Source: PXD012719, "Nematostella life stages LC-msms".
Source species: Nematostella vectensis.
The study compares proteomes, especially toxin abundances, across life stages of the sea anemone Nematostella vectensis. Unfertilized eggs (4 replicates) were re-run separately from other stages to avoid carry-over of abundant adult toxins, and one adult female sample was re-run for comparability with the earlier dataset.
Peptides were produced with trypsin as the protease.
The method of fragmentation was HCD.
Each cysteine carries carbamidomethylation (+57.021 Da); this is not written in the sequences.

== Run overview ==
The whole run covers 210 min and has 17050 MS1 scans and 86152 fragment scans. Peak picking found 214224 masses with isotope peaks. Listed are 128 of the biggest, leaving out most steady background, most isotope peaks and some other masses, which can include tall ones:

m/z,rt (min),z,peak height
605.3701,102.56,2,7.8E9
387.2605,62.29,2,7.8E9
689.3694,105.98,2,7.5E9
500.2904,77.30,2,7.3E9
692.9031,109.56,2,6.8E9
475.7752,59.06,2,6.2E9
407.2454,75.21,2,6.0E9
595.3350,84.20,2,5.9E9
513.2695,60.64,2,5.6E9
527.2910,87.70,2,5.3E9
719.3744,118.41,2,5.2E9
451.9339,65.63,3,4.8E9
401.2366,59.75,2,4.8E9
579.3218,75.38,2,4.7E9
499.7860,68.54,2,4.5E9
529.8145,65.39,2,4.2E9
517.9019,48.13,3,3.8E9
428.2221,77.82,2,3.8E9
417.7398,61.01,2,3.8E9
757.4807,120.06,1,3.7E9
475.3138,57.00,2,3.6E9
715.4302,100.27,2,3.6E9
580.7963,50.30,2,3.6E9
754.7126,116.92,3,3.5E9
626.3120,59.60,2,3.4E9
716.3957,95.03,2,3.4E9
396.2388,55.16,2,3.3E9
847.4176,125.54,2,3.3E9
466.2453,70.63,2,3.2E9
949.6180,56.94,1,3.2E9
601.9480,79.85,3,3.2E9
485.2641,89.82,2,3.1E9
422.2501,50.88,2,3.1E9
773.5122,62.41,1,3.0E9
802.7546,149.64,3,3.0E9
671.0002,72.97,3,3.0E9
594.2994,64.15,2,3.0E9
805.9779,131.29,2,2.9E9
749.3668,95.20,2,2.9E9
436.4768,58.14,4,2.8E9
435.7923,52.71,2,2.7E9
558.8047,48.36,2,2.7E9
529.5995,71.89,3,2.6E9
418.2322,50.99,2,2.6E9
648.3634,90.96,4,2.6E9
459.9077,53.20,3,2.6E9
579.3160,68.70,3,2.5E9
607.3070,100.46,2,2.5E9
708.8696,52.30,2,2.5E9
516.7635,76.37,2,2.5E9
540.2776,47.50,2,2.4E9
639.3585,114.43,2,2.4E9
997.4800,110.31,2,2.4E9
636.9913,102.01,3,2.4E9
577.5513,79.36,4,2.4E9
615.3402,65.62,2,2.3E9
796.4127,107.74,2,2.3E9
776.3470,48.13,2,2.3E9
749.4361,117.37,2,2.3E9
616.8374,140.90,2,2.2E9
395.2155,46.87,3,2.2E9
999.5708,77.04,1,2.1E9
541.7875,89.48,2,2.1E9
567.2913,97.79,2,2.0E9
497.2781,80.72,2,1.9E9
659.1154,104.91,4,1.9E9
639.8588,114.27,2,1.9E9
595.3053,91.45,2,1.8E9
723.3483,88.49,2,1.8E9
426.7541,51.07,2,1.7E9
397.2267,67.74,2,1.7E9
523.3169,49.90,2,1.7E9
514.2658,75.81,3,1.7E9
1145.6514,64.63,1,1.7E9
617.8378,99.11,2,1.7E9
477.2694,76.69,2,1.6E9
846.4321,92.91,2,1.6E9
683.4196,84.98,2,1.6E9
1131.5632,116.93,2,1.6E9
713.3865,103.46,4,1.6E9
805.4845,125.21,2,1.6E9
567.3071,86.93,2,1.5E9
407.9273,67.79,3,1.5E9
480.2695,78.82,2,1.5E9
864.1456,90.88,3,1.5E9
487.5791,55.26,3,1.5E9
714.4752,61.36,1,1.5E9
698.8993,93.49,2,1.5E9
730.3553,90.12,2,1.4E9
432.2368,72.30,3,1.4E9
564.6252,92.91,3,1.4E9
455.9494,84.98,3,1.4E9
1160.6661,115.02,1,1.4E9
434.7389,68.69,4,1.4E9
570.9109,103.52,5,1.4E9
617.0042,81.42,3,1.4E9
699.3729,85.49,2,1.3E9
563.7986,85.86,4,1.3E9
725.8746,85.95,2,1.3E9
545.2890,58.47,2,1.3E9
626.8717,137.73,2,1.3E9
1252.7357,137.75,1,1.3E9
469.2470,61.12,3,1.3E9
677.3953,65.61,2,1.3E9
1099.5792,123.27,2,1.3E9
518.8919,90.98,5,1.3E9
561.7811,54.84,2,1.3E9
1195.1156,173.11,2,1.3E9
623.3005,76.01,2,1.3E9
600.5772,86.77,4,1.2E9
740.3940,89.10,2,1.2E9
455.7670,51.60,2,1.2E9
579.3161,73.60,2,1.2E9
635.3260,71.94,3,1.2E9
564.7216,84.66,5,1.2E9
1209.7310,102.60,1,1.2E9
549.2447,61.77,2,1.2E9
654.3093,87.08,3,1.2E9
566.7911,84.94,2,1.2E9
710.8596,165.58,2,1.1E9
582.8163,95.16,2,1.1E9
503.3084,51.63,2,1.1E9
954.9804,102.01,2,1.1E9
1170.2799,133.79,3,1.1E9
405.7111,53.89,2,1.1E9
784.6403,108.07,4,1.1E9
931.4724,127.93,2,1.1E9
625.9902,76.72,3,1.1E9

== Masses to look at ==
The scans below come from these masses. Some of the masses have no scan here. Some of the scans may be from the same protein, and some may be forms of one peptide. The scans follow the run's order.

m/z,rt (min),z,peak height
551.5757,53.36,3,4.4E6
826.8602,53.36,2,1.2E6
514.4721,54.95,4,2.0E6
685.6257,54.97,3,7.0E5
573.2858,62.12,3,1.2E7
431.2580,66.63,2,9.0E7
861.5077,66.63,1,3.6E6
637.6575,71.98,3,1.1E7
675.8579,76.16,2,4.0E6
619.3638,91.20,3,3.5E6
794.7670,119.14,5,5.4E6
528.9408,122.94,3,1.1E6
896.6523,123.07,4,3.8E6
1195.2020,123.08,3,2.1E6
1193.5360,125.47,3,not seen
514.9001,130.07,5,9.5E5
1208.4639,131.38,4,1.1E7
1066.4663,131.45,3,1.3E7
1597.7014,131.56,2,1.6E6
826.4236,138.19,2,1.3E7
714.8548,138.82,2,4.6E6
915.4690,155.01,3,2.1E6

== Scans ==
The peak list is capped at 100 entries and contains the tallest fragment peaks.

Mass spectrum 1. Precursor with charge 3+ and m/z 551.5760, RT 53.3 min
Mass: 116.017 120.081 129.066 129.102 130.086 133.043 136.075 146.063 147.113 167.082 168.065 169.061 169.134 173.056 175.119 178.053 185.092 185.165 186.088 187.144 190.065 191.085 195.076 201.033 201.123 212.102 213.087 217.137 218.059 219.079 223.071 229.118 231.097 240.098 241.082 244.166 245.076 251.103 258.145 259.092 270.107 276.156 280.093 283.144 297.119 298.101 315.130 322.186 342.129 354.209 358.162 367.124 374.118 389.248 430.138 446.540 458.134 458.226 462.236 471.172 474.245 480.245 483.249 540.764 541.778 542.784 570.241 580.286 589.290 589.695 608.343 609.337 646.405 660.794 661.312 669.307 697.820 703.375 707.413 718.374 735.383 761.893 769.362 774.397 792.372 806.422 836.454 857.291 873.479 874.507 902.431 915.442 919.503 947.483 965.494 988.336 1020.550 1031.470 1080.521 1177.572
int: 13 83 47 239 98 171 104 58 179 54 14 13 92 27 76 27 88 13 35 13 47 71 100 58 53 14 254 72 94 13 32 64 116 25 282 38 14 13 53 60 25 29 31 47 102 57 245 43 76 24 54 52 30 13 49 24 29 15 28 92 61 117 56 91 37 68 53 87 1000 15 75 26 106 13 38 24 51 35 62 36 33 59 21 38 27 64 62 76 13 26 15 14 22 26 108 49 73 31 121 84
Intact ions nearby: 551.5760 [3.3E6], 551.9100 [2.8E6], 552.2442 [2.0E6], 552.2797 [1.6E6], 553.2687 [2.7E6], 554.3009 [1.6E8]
Annotated peaks: y1+ 147.113 | y2+ 276.156 | y4+ 480.245 | y5+ 608.343 | y6+ 707.413 | y6++ 354.209 | y7+ 836.454 | y8+ 965.494 | y8++ 483.249 | y9+ 1080.521 | y9++ 540.764 | y10+ 1177.572 | y10++ 589.290 | y11++ 669.307 | y11+++ 446.540 | y12++ 697.820 | b2+ 259.092 | y1-H2O+ 129.102 | y1-NH3+ 130.086 | y2-H2O+ 258.145 | y4-H2O+ 462.236 | y8-H2O+ 947.483 | y8-H2O++ 474.245 | y10-H2O++ 580.286 | y11-NH3++ 660.794 | b2-H2O+ 241.082 | b3-H2O+ 298.101 | b4-H2O+ 458.134 | a2+ 231.097 | internal PD-CO 185.092 | internal GC-CO 190.065 | internal EV-CO 201.123 | internal PD 213.087 | internal GC 218.059 | internal EV 229.118 | internal DE 245.076 | internal PDE 342.129 | internal EEV 358.162 | internal DEE 374.118 | internal GCPD 430.138 | internal PDEE 471.172 | internal PDEEV 570.241 | Imm-F 120.081 | Imm-C(cam) 133.043
Likeliest peptide: EEGCPDEEVKGFEK, high
From: TCTP domain-containing protein (NEMVEDRAFT_v1g132059, A7SUA9)

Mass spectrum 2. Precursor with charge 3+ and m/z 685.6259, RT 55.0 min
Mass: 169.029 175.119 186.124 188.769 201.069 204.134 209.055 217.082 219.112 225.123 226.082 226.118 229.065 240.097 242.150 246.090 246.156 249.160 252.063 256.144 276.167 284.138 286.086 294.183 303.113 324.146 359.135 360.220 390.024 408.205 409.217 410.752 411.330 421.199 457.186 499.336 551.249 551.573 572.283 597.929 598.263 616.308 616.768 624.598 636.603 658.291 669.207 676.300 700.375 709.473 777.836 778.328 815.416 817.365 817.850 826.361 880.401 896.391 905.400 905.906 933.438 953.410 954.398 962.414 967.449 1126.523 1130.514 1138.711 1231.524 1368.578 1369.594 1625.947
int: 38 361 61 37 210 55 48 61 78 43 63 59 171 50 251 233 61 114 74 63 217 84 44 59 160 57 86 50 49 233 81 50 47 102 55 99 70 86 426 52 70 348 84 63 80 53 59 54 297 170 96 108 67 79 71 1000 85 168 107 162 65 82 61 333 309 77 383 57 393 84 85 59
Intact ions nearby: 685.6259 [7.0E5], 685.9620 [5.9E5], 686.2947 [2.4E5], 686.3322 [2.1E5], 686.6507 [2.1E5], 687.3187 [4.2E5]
Annotated peaks: y1+ 175.119 | y2+ 246.156 | y3+ 409.217 | y4+ 572.283 | y5+ 700.375 | y6+ 815.416 | y6++ 408.205 | y10+ 1231.524 | y11+ 1368.578 | y12++ 777.836 | y13++ 826.361 | y15++ 905.400 | y16++ 962.414 | b2+ 246.090 | b3+ 303.113 | y13-H2O++ 817.365 | y13-NH3++ 817.850 | y15-H2O++ 896.391 | y16-H2O++ 953.410 | b2-NH3+ 229.065 | b3-NH3+ 286.086 | internal PW-CO 256.144 | internal PW 284.138 | internal WH 324.146 | internal PWH 421.199 | y15++ 13C 905.906
Likeliest peptide: MNGTPWHGEDDDKYYAR, high
From: Uncharacterized protein (NEMVEDRAFT_v1g162633, A7RTU8)

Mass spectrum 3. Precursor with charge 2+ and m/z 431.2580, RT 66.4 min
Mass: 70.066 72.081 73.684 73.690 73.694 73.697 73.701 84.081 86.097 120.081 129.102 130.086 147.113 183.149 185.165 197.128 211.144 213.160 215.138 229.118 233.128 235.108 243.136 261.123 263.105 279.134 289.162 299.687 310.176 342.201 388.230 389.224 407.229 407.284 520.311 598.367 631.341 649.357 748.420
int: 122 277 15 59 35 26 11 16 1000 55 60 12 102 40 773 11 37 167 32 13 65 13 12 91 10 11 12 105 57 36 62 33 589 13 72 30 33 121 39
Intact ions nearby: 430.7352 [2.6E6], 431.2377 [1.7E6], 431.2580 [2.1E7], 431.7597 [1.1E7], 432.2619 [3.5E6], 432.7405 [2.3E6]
Annotated peaks: y1+ 147.113 | y2+ 310.176 | y3+ 407.229 | y4+ 520.311 | y5+ 649.357 | y6+ 748.420 | b2+ 213.160 | b3+ 342.201 | y1-H2O+ 129.102 | y1-NH3+ 130.086 | y5-H2O+ 631.341 | a2+ 185.165 | internal IP-CO 183.149 | internal IP 211.144 | internal EI-CO 215.138 | internal VE 229.118 | internal PY-CO 233.128 | internal EI 243.136 | internal PY 261.123 | Imm-P 70.066 | Imm-V 72.081 | Imm-K-NH3 84.081 | Imm-L/I 86.097
Likeliest peptide: LVEIPYK, high
From: TCTP domain-containing protein (NEMVEDRAFT_v1g132059, A7SUA9)

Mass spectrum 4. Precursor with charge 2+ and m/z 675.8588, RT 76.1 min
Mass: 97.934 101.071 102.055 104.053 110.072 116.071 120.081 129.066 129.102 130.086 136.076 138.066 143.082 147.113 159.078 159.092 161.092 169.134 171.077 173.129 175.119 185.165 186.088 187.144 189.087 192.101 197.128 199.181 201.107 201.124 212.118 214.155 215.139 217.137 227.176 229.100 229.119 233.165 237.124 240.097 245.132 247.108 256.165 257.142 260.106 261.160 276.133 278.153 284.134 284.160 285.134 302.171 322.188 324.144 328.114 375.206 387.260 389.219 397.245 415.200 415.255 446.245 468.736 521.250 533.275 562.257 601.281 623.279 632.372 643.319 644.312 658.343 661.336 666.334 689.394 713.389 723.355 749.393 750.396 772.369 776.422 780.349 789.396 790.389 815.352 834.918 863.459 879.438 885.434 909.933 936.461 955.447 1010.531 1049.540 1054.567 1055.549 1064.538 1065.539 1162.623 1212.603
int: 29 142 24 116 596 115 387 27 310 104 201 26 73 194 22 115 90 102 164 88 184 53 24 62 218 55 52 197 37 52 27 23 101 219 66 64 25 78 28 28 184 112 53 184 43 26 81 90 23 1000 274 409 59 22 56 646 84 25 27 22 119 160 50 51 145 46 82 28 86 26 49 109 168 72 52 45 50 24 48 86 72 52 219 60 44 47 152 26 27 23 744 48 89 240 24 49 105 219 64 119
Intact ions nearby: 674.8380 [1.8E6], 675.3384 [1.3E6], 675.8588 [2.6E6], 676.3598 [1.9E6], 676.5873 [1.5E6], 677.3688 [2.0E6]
Annotated peaks: y1+ 147.113 | y2+ 278.153 | y3+ 375.206 | y4+ 446.245 | y5+ 533.275 | y6+ 661.336 | y7+ 789.396 | y8+ 936.461 | y8++ 468.736 | y9+ 1049.540 | y10+ 1162.623 | b2+ 189.087 | b3+ 302.171 | b4+ 415.255 | y1-H2O+ 129.102 | y1-NH3+ 130.086 | y6-H2O+ 643.319 | y6-NH3+ 644.312 | y7-NH3+ 772.369 | b2-H2O+ 171.077 | b3-H2O+ 284.160 | b4-H2O+ 397.245 | b10-H2O+ 1055.549 | a2+ 161.092 | a4+ 387.260 | internal SA 159.078 | internal TL-CO 187.144 | internal TL-H2O 197.128 | internal LI-CO 199.181 | internal PM-CO 201.107 | internal TL 215.139 | internal LI 227.176 | internal PM 229.100 | internal IF-CO 233.165 | internal IF 261.160 | internal FQ 276.133 | internal IFQ 389.219 | Imm-Q 101.071 | Imm-M 104.053 | Imm-F 120.081
Likeliest peptide: STLIFQQSAPMK, high
From: Uncharacterized protein (NEMVEDRAFT_v1g162633, A7RTU8)

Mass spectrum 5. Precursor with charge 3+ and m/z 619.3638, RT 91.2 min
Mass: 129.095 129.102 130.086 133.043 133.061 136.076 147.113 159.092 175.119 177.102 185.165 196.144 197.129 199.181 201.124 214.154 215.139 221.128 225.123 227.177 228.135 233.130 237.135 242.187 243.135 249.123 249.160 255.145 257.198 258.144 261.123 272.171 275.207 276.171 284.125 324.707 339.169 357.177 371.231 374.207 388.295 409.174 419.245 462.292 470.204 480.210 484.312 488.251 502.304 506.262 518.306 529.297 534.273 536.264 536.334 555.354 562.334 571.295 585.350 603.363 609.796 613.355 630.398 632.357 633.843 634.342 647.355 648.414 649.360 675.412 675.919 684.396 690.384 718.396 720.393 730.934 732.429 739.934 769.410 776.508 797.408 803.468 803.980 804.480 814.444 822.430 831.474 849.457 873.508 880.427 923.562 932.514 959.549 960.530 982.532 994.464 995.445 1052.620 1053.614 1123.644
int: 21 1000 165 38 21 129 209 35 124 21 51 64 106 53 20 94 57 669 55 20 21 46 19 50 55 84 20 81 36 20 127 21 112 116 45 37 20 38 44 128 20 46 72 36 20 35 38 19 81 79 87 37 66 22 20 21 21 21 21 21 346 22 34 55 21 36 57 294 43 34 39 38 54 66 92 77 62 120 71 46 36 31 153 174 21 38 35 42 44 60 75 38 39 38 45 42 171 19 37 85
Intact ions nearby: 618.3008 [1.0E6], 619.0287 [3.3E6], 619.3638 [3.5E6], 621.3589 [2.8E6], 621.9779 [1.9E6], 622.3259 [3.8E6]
Annotated peaks: y1+ 147.113 | y2+ 275.207 | y3+ 388.295 | y5+ 648.414 | y5++ 324.707 | y6+ 776.508 | y7+ 923.562 | y7++ 462.292 | y8+ 1052.620 | y9+ 1123.644 | y9++ 562.334 | y11++ 675.412 | y12++ 739.934 | y13++ 803.980 | y14+++ 585.350 | b2+ 249.123 | b4+ 506.262 | b6+ 732.429 | b7+ 803.468 | b8+ 932.514 | y1-H2O+ 129.102 | y1-NH3+ 130.086 | y2-H2O+ 257.198 | y8-NH3++ 518.306 | y12-H2O++ 730.934 | b4-H2O+ 488.251 | a2+ 221.128 | precursor-NH3+++ 613.355 | internal KEL 371.231 | internal PYI 374.207 | internal KELL 484.312 | internal KPYI 502.304 | Imm-Y 136.076 | y11++ 13C 675.919 | y13++ 13C 804.480
Likeliest peptide: TFKELLAEFKPYIKK isolated at M+1, high
From: TCTP domain-containing protein (NEMVEDRAFT_v1g132059, A7SUA9)

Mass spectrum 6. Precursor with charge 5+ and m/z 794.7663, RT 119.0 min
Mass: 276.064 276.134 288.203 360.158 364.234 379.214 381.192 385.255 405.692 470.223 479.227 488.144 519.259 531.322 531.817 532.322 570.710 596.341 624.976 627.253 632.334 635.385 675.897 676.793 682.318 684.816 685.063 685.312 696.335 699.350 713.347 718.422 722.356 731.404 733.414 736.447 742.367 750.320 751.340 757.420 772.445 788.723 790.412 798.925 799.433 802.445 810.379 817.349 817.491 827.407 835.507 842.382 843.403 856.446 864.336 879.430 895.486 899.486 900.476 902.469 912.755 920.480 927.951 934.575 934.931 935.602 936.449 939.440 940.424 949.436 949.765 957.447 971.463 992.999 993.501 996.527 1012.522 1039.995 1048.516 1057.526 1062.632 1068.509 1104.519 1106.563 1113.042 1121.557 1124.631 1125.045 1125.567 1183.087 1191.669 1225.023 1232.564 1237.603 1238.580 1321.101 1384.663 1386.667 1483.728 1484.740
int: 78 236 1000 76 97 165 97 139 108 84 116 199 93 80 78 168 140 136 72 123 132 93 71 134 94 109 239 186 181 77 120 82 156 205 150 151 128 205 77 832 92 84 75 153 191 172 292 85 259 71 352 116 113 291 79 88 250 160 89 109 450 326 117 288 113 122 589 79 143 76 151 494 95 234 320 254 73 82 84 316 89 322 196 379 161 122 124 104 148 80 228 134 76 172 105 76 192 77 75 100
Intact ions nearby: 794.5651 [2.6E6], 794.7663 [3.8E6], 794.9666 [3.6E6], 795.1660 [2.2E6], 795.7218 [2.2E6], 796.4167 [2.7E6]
Annotated peaks: y2+ 288.203 | y4+ 531.322 | y6+ 757.420 | y6++ 379.214 | y7+ 920.480 | y8+ 1106.563 | y9+ 1237.603 | y10+ 1384.663 | y11+ 1483.728 | y11++ 742.367 | y12++ 798.925 | y17++ 1039.995 | y18++ 1068.509 | y19++ 1125.045 | y20+++ 788.723 | y23+++ 912.755 | b4+ 519.259 | b5+ 682.318 | b6+ 810.379 | b6++ 405.692 | b7+ 957.447 | b7++ 479.227 | b8+ 1104.519 | b9+ 1232.564 | y7-H2O+ 902.469 | y12-NH3++ 790.412 | b7-H2O+ 939.440 | b7-NH3+ 940.424 | b7-H2O++ 470.223 | internal PDCD 488.144 | y4+ 13C 532.322 | y12++ 13C 799.433 | y11+ 13C 1484.740
Likeliest peptide: NFKEYQFFQPDCDLGGGAHCIVFMWYPEKDLR isolated at M+2, high
From: TCTP domain-containing protein (NEMVEDRAFT_v1g132059, A7SUA9)

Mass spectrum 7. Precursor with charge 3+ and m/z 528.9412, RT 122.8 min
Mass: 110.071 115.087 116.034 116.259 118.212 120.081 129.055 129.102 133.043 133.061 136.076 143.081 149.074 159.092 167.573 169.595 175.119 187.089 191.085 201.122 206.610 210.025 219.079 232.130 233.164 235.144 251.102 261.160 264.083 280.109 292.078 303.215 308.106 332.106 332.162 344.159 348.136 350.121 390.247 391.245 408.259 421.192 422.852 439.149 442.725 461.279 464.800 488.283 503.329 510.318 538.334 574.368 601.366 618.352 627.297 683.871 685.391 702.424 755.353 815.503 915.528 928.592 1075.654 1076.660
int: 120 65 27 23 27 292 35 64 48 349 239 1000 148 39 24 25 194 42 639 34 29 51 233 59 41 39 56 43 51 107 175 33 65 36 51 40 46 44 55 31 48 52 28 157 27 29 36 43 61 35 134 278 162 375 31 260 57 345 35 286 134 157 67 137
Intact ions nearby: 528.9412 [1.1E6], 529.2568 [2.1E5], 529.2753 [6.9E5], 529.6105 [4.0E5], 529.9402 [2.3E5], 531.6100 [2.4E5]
Annotated peaks: y1+ 175.119 | y2+ 303.215 | y3+ 390.247 | y4+ 503.329 | y5+ 574.368 | y6+ 702.424 | y7+ 815.503 | y7++ 408.259 | y8+ 928.592 | y8++ 464.800 | y9+ 1075.654 | y9++ 538.334 | y10++ 618.352 | y11++ 683.871 | b2+ 219.079 | b3+ 350.121 | y6-NH3+ 685.391 | b3-H2O+ 332.106 | a2+ 191.085 | internal LS 201.122 | internal FL-CO 233.164 | internal FL 261.160 | internal MC-CO 264.083 | internal CF-CO 280.109 | internal MC 292.078 | internal CF 308.106 | internal CFL 421.192 | internal MCF 439.149 | Imm-F 120.081 | Imm-C(cam) 133.043
Likeliest peptide: SMMCFLLQALSKR, high
From: Uncharacterized protein (NEMVEDRAFT_v1g162633, A7RTU8)

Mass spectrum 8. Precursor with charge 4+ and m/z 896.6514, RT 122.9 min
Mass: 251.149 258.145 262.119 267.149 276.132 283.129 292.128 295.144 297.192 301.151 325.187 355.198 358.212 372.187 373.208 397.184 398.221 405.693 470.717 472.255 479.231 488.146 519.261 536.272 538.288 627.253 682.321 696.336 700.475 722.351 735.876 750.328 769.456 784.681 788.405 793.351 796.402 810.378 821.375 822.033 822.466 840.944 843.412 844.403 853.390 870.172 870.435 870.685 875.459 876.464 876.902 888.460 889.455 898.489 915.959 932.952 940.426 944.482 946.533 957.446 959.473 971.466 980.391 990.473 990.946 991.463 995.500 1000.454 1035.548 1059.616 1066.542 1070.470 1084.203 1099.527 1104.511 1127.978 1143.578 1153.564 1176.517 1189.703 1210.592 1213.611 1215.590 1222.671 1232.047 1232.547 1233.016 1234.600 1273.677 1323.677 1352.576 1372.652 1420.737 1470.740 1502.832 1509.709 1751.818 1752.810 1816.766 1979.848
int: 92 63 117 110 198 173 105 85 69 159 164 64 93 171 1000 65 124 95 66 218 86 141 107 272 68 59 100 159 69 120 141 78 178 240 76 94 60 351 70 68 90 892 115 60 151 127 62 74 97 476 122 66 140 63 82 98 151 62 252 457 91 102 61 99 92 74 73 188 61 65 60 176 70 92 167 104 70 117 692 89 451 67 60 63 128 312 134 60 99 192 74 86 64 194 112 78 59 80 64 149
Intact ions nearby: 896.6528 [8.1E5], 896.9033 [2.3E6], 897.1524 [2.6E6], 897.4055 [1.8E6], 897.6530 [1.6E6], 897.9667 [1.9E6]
Annotated peaks: y3+ 373.208 | y4+ 536.272 | y5+ 722.351 | y6+ 853.390 | y7+ 1000.454 | y8+ 1099.527 | y10+ 1372.652 | y11+ 1509.709 | y15+ 1751.818 | y16++ 932.952 | y17++ 990.473 | y18++ 1070.470 | y19++ 1127.978 | y20++ 1176.517 | y20+++ 784.681 | b2+ 262.119 | b4+ 519.261 | b5+ 682.321 | b6+ 810.378 | b6++ 405.693 | b7+ 957.446 | b7++ 479.231 | b8+ 1104.511 | y2-H2O+ 258.145 | y3-H2O+ 355.198 | y21-NH3++ 1232.047 | b6-NH3+ 793.351 | b6-NH3++ 397.184 | b7-NH3+ 940.426 | b7-NH3++ 470.717 | internal PDCD 488.146 | y21-NH3++ 13C 1232.547 | y15+ 13C 1752.810
Likeliest peptide: NFKEYQFFQPDCDLGGGAHCIVFMWYPEK, high
From: TCTP domain-containing protein (NEMVEDRAFT_v1g132059, A7SUA9)

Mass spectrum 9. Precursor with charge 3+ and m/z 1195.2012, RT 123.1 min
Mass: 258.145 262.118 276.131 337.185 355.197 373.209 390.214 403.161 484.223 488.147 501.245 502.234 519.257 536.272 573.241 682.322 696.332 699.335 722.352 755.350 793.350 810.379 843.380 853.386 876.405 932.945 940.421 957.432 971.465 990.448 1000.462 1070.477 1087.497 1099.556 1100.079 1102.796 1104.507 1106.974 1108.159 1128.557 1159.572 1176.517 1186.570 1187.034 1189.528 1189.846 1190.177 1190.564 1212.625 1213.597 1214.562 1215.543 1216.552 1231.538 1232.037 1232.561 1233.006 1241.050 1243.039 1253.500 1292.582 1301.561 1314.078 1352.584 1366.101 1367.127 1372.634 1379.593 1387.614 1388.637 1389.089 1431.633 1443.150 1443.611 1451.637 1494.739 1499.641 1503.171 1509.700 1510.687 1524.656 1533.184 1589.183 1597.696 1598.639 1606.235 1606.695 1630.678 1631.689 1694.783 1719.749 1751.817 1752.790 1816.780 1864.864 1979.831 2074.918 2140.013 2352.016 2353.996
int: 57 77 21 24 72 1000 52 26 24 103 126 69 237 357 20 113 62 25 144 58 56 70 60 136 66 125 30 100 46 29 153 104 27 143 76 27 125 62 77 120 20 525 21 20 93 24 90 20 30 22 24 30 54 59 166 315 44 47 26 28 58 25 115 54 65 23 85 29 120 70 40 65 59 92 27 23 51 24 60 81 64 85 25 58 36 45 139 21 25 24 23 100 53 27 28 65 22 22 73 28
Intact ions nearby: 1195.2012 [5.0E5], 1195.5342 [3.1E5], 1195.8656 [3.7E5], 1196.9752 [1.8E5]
Same neutral mass as scan 8, in a different charge state and at about the same time. Shared peaks include scan 8's y6+, y7+, y10+, y11+, y15+, y16++, y18++ and y20++.
Annotated peaks: y3+ 373.209 | y4+ 536.272 | y5+ 722.352 | y6+ 853.386 | y7+ 1000.462 | y9+ 1212.625 | y10+ 1372.634 | y11+ 1509.700 | y11++ 755.350 | y14+ 1694.783 | y15+ 1751.817 | y15++ 876.405 | y16+ 1864.864 | y16++ 932.945 | y17++ 990.448 | y18++ 1070.477 | y20+ 2352.016 | y20++ 1176.517 | y22++ 1314.078 | y23++ 1387.614 | y24++ 1451.637 | y25++ 1533.184 | y26++ 1597.696 | y27+++ 1108.159 | b2+ 262.118 | b3+ 390.214 | b4+ 519.257 | b5+ 682.322 | b6+ 810.379 | b7+ 957.432 | b8+ 1104.507 | b9+ 1232.561 | b18+ 2074.918 | b21++ 1243.039 | b22++ 1292.582 | b23++ 1366.101 | b24++ 1431.633 | b25++ 1524.656 | y2-H2O+ 258.145 | y3-H2O+ 355.197 | y21-H2O++ 1231.538 | y21-NH3++ 1232.037 | y24-NH3++ 1443.150 | y26-NH3++ 1589.183 | b4-H2O+ 501.245 | b4-NH3+ 502.234 | b6-NH3+ 793.350 | b7-NH3+ 940.421 | b8-NH3+ 1087.497 | b9-H2O+ 1214.562 | b9-NH3+ 1215.543 | b20-H2O+ 2353.996 | precursor-NH3+++ 1189.528 | internal PDCD 488.147
Likeliest peptide: NFKEYQFFQPDCDLGGGAHCIVFMWYPEK, high
From: TCTP domain-containing protein (NEMVEDRAFT_v1g132059, A7SUA9)

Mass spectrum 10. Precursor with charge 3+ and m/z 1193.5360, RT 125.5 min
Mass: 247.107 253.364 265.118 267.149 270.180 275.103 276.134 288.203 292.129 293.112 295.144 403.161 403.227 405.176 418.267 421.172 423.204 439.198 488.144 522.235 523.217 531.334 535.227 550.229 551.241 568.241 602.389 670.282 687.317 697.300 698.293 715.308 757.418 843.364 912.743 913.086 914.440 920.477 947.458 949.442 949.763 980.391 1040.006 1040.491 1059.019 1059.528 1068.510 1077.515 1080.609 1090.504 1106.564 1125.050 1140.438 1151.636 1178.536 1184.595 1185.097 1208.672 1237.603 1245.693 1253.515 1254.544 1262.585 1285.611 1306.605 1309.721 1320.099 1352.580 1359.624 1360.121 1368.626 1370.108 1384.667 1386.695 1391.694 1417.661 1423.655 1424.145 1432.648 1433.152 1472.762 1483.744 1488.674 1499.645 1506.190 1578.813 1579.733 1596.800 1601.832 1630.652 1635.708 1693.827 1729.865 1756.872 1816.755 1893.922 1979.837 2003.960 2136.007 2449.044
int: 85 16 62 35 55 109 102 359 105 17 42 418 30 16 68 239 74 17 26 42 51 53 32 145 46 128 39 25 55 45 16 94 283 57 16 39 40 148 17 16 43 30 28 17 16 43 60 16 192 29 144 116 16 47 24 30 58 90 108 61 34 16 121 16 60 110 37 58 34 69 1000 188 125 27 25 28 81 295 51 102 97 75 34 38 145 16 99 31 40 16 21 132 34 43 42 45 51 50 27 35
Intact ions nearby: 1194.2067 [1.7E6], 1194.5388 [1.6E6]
Annotated peaks: y2+ 288.203 | y3+ 403.227 | y4+ 531.334 | y6+ 757.418 | y7+ 920.477 | y8+ 1106.564 | y9+ 1237.603 | y10+ 1384.667 | y11+ 1483.744 | y12+ 1596.800 | y13+ 1756.872 | y14+ 1893.922 | y14++ 947.458 | y17++ 1040.006 | y18+ 2136.007 | y18++ 1068.510 | y19++ 1125.050 | y21++ 1262.585 | y22++ 1320.099 | y23++ 1368.626 | y24++ 1432.648 | y25++ 1506.190 | y26++ 1579.733 | b2+ 293.112 | b3+ 421.172 | b4+ 568.241 | b5+ 715.308 | b6+ 843.364 | y12-H2O+ 1578.813 | y16-H2O+ 2003.960 | y23-H2O++ 1359.624 | y23-NH3++ 1360.121 | y24-H2O++ 1423.655 | y24-NH3++ 1424.145 | b2-H2O+ 275.103 | b3-H2O+ 403.161 | b4-H2O+ 550.229 | b5-H2O+ 697.300 | b5-NH3+ 698.293 | a2+ 265.118 | a5+ 687.317 | internal FF-CO 267.149 | internal QF 276.134 | internal YQ 292.129 | internal FF 295.144 | internal QFF 423.204 | internal YQF 439.198 | internal PDCD 488.144 | y24++ 13C 1433.152
Likeliest peptide: EYQFFQPDCDLGGGAHCIVFMWYPEKDLR, high
From: TCTP domain-containing protein (NEMVEDRAFT_v1g132059, A7SUA9)

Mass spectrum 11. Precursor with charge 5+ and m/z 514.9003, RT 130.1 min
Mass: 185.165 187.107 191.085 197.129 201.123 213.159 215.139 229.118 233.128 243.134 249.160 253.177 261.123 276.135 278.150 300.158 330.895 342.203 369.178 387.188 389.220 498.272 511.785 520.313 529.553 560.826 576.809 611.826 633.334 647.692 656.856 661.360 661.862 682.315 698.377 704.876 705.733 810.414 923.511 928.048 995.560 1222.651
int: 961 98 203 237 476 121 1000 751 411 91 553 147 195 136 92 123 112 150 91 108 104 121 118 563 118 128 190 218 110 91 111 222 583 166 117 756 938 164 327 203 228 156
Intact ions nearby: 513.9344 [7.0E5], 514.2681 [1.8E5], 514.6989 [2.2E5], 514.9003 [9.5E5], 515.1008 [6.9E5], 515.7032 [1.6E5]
Annotated peaks: y4+ 520.313 | y8+ 995.560 | y15++ 928.048 | y17+++ 705.733 | b2+ 213.159 | b3+ 342.203 | a2+ 185.165 | internal PYK 389.220
Likeliest peptide: LVEIPYKTFKELLAEFKPYIK isolated at M+1, fairly high
From: TCTP domain-containing protein (NEMVEDRAFT_v1g132059, A7SUA9)

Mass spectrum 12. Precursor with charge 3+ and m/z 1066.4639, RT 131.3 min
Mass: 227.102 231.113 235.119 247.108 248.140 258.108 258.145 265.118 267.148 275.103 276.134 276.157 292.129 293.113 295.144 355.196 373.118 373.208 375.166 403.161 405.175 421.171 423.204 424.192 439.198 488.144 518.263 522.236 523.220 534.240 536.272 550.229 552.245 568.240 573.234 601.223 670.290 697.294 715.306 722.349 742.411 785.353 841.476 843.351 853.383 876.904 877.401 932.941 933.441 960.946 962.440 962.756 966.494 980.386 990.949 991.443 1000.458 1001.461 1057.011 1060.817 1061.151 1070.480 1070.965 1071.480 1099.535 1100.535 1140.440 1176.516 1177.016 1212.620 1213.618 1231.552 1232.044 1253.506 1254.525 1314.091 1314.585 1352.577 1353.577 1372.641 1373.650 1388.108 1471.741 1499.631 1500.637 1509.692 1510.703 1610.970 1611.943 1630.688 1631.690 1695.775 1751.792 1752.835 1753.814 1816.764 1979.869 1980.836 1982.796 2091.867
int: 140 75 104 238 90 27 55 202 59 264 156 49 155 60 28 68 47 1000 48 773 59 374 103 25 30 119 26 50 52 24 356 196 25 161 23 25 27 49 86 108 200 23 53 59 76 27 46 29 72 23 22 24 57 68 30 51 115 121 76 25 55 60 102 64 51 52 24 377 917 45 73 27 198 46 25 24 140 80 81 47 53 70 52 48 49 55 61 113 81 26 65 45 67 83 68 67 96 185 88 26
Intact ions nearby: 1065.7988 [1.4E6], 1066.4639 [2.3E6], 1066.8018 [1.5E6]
Annotated peaks: y2+ 276.157 | y3+ 373.208 | y4+ 536.272 | y5+ 722.349 | y6+ 853.383 | y7+ 1000.458 | y8+ 1099.535 | y9+ 1212.620 | y10+ 1372.641 | y11+ 1509.692 | y15+ 1751.792 | y16++ 932.941 | y18++ 1070.480 | y20++ 1176.516 | y22++ 1314.585 | y23++ 1388.108 | b2+ 293.113 | b3+ 421.171 | b4+ 568.240 | b5+ 715.306 | y2-H2O+ 258.145 | y3-H2O+ 355.196 | y4-H2O+ 518.263 | y21-H2O++ 1232.044 | b2-H2O+ 275.103 | b3-H2O+ 403.161 | b4-H2O+ 550.229 | b5-H2O+ 697.294 | a2+ 265.118 | internal Q[Deamidated]P 227.102 | internal QF-CO 248.140 | internal FF-CO 267.148 | internal QF 276.134 | internal YQ 292.129 | internal FF 295.144 | internal PDC 373.118 | internal QFF 423.204 | internal YQF 439.198 | internal PDCD 488.144 | internal QFFQ[Deamidated] 552.245 | y16++ 13C 933.441 | y7+ 13C 1001.461 | y8+ 13C 1100.535 | y20++ 13C 1177.016 | y9+ 13C 1213.618 | y10+ 13C 1373.650 | y11+ 13C 1510.703
Likeliest peptide: EYQFFQ[Deamidated]PDCDLGGGAHCIVFMWYPEK isolated at M+2, medium; or EYQFFQPDCDLGGGAHCIVFMWYPEK isolated at M+3, very low
Deamidation and a 13C precursor both add about 1 Da.
From: TCTP domain-containing protein (NEMVEDRAFT_v1g132059, A7SUA9)

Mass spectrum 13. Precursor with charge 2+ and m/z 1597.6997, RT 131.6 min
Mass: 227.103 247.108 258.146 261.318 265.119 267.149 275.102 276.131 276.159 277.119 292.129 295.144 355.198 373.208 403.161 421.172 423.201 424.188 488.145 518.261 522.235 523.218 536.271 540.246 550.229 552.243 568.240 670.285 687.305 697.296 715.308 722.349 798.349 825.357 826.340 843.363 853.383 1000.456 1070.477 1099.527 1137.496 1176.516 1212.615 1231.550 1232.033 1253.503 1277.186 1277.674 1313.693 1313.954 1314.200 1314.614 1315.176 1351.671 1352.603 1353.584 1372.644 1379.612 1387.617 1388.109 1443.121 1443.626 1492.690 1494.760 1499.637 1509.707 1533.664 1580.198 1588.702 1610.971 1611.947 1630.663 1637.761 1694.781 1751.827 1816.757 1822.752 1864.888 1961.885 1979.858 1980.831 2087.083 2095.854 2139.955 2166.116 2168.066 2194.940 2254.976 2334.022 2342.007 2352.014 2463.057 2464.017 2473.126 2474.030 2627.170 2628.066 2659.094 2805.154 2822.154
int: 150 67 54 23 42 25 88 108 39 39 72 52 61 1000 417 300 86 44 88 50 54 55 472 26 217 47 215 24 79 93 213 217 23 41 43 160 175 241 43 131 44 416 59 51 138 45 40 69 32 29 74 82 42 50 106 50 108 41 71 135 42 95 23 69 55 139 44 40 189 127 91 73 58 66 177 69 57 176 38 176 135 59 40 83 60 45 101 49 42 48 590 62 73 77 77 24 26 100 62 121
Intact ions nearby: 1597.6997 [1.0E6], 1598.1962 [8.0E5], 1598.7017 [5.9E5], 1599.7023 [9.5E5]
Against scan 10, this peptide measures about 384.20 Da lighter. Shared peaks include that scan's b3+, b4+, b5+ and b6+. Moved by the same mass: scan 10's y6+ to 373.208 (y3+ here), y7+ to 536.271 (y4+ here), y8+ to 722.349 (y5+ here), y9+ to 853.383 (y6+ here), y10+ to 1000.456 (y7+ here).
Annotated peaks: y2+ 276.159 | y3+ 373.208 | y4+ 536.271 | y5+ 722.349 | y6+ 853.383 | y7+ 1000.456 | y8+ 1099.527 | y9+ 1212.615 | y10+ 1372.644 | y11+ 1509.707 | y13+ 1637.761 | y14+ 1694.781 | y15+ 1751.827 | y16+ 1864.888 | y18+ 2139.955 | y18++ 1070.477 | y19+ 2254.976 | y20+ 2352.014 | y20++ 1176.516 | y22+ 2627.170 | y23++ 1387.617 | b3+ 421.172 | b4+ 568.240 | b5+ 715.308 | b6+ 843.363 | b16+ 1822.752 | b18+ 2095.854 | b19+ 2194.940 | b20+ 2342.007 | b22+ 2659.094 | b23+ 2822.154 | y2-H2O+ 258.146 | y3-H2O+ 355.198 | y4-H2O+ 518.261 | y11-NH3+ 1492.690 | y17-H2O+ 1961.885 | y20-H2O+ 2334.022 | y21-NH3+ 2463.057 | y21-H2O++ 1231.550 | y21-NH3++ 1232.033 | y24-NH3++ 1443.121 | b2-H2O+ 275.102 | b3-H2O+ 403.161 | b4-H2O+ 550.229 | b5-H2O+ 697.296 | b6-H2O+ 825.357 | b6-NH3+ 826.340 | b23-NH3+ 2805.154 | a2+ 265.119 | a4+ 540.246 | precursor-H2O++ 1588.702 | internal PE 227.103 | internal FF-CO 267.149 | internal YQ 292.129 | internal FF 295.144 | internal QFF 423.201 | internal PDCD 488.145 | y23++ 13C 1388.109 | y24-NH3++ 13C 1443.626
Likeliest peptide: EYQFFQPDCDLGGGAHCIVFMWYPEK, high
From: TCTP domain-containing protein (NEMVEDRAFT_v1g132059, A7SUA9)

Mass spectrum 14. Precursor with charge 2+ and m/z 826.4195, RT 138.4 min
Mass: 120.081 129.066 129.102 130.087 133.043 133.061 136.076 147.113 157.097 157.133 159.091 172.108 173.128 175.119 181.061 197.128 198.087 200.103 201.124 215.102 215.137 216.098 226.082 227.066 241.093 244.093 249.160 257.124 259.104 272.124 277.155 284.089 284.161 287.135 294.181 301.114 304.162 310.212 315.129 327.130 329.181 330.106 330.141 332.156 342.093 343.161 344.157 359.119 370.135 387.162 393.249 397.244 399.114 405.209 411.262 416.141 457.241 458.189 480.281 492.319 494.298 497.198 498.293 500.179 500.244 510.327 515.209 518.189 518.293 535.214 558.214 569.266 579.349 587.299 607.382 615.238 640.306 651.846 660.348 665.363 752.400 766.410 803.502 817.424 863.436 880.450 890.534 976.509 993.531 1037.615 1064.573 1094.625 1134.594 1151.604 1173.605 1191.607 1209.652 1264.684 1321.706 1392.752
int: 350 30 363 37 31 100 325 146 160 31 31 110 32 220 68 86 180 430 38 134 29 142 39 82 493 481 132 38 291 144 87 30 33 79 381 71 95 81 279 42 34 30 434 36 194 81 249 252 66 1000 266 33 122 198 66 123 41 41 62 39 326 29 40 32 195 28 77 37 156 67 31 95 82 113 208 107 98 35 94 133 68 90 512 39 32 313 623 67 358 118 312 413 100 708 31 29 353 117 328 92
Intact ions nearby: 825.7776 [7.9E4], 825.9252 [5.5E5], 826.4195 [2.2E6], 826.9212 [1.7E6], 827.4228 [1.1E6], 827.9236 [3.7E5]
Annotated peaks: y1+ 147.113 | y2+ 294.181 | y3+ 393.249 | y4+ 494.298 | y5+ 607.382 | y7+ 803.502 | y8+ 890.534 | y10+ 1094.625 | y11+ 1209.652 | b2+ 200.103 | b3+ 315.129 | b5+ 558.214 | b6+ 615.238 | y1-H2O+ 129.102 | y1-NH3+ 130.087 | y2-NH3+ 277.155 | y12-H2O++ 660.348 | a2+ 172.108 | a3+ 287.135 | internal SPV 284.161 | internal QDG 301.114 | internal PVL 310.212 | internal VDQ 343.161 | internal DQD 359.119 | internal SPVL 397.244 | internal PVLT 411.262 | internal DQDG 416.141 | internal VDQD 458.189 | internal PVLTV 510.327 | Imm-F 120.081
Likeliest peptide: [Carbamyl]-GVDQDGFSPVLTVFK, fairly high
From: TCTP domain-containing protein (NEMVEDRAFT_v1g132059, A7SUA9)

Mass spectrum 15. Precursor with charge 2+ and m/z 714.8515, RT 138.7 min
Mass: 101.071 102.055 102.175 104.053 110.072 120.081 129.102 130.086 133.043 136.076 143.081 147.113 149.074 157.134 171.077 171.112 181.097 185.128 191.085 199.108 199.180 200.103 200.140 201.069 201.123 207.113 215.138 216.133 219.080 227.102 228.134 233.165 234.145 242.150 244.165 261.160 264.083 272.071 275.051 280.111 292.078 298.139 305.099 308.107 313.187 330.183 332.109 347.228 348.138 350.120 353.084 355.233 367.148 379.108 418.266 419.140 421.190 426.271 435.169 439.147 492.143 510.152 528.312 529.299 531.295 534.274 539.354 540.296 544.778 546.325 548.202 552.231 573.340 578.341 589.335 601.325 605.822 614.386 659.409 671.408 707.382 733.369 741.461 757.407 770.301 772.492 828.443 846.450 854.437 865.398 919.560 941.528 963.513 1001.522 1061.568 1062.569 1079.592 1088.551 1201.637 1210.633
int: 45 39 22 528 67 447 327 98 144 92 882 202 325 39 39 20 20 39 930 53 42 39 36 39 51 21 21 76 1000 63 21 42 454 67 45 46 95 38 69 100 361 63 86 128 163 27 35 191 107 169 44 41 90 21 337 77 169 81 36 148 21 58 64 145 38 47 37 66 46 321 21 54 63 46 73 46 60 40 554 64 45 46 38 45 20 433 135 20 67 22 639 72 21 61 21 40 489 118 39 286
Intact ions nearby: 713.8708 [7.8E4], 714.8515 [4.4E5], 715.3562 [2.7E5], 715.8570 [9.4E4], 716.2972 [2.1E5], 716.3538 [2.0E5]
Against scan 7, this peptide measures about 156.11 Da lighter. Recurring here: that scan's b2+ and b3+. Shifted by that mass, divided by the ion's charge: scan 7's y6+ to 546.325 (y5+ here), y8+ to 772.492 (y7+ here), y9+ to 919.560 (y8+ here), y10++ to 540.296 (y9++ here), y11++ to 605.822 (y10++ here).
Annotated peaks: y1+ 147.113 | y2+ 234.145 | y3+ 347.228 | y4+ 418.266 | y5+ 546.325 | y6+ 659.409 | y7+ 772.492 | y8+ 919.560 | y9+ 1079.592 | y9++ 540.296 | y10+ 1210.633 | y10++ 605.822 | b2+ 219.080 | b3+ 350.120 | b4+ 510.152 | b6+ 770.301 | y1-H2O+ 129.102 | y1-NH3+ 130.086 | y2-H2O+ 216.133 | y5-H2O+ 528.312 | y5-NH3+ 529.299 | y9-NH3+ 1062.569 | y9-H2O++ 531.295 | b2-H2O+ 201.069 | b3-H2O+ 332.109 | b4-H2O+ 492.143 | a2+ 191.085 | internal AL-CO 157.134 | internal AL 185.128 | internal QA 200.103 | internal LS 201.123 | internal FL-CO 233.165 | internal LQ 242.150 | internal FL 261.160 | internal MC-CO 264.083 | internal CF-CO 280.111 | internal MC 292.078 | internal CF 308.107 | internal LQA 313.187 | internal LLQ 355.233 | internal CFL 421.190 | internal LLQA 426.271 | internal MCF 439.147 | internal CFLL 534.274 | internal MCFL 552.231 | Imm-Q 101.071 | Imm-M 104.053 | Imm-F 120.081 | Imm-C(cam) 133.043
Likeliest peptide: SMMCFLLQALSK, fairly high
From: Uncharacterized protein (NEMVEDRAFT_v1g162633, A7RTU8)

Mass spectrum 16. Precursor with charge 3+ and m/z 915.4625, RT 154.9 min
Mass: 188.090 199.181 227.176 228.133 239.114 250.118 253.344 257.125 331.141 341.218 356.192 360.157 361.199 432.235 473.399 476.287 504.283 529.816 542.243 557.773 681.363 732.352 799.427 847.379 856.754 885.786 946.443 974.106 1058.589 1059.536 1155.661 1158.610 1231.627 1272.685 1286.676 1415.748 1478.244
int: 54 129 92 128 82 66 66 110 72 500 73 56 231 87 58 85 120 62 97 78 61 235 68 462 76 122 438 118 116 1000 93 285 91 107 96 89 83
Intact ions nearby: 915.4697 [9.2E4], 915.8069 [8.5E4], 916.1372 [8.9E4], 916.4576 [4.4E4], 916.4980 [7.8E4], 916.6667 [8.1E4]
Annotated peaks: y2+ 361.199 | y3+ 432.235 | y5+ 732.352 | y6+ 847.379 | y7+ 946.443 | y8+ 1059.536 | y9+ 1158.610 | y10+ 1286.676 | b2+ 227.176 | b3+ 341.218 | b4+ 504.283 | b11+ 1231.627 | a2+ 199.181 | a4+ 476.287 | internal IN 228.133 | internal QQ 257.125 | internal VQQ 356.192 | internal PANMQ 542.243
Likeliest peptide: LINYPANMQSVVQQVLVDNWAWR, fairly high
From: Uncharacterized protein (NEMVEDRAFT_v1g162633, A7RTU8)

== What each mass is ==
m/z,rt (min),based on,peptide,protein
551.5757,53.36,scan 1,EEGCPDEEVKGFEK,TCTP domain-containing protein (A7SUA9)
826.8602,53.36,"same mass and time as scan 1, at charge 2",EEGCPDEEVKGFEK,TCTP domain-containing protein (A7SUA9)
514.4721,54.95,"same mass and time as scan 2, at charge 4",MNGTPWHGEDDDKYYAR,Uncharacterized protein (A7RTU8)
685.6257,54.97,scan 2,MNGTPWHGEDDDKYYAR,Uncharacterized protein (A7RTU8)
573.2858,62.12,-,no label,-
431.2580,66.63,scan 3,LVEIPYK,TCTP domain-containing protein (A7SUA9)
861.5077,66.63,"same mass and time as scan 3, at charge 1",LVEIPYK,TCTP domain-containing protein (A7SUA9)
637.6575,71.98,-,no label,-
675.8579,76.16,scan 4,STLIFQQSAPMK,Uncharacterized protein (A7RTU8)
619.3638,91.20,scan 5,TFKELLAEFKPYIKK isolated at M+1,TCTP domain-containing protein (A7SUA9)
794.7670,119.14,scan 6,NFKEYQFFQPDCDLGGGAHCIVFMWYPEKDLR isolated at M+2,TCTP domain-containing protein (A7SUA9)
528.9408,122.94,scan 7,SMMCFLLQALSKR,Uncharacterized protein (A7RTU8)
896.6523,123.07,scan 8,NFKEYQFFQPDCDLGGGAHCIVFMWYPEK,TCTP domain-containing protein (A7SUA9)
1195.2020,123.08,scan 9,NFKEYQFFQPDCDLGGGAHCIVFMWYPEK,TCTP domain-containing protein (A7SUA9)
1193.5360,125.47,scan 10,EYQFFQPDCDLGGGAHCIVFMWYPEKDLR,TCTP domain-containing protein (A7SUA9)
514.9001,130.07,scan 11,LVEIPYKTFKELLAEFKPYIK isolated at M+1,TCTP domain-containing protein (A7SUA9)
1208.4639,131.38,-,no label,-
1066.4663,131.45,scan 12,EYQFFQ[Deamidated]PDCDLGGGAHCIVFMWYPEK isolated at M+2 (uncertain),TCTP domain-containing protein (A7SUA9)
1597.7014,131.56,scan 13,EYQFFQPDCDLGGGAHCIVFMWYPEK,TCTP domain-containing protein (A7SUA9)
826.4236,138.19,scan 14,[Carbamyl]-GVDQDGFSPVLTVFK,TCTP domain-containing protein (A7SUA9)
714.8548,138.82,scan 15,SMMCFLLQALSK,Uncharacterized protein (A7RTU8)
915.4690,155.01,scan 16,LINYPANMQSVVQQVLVDNWAWR,Uncharacterized protein (A7RTU8)

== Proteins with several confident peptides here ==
- Scans 1, 3, 5, 6, 8, 9, 10, 11, 12, 13 and 14: 9 peptides of TCTP domain-containing protein (NEMVEDRAFT_v1g132059, A7SUA9). These scans cover residues 38-59, 66-79 and 91-137 of its 153 residues.
- Scans 2, 4, 7, 15 and 16: 5 peptides of Uncharacterized protein (NEMVEDRAFT_v1g162633, A7RTU8). These scans cover residues 14-36, 100-111 and 169-198 of its 251 residues.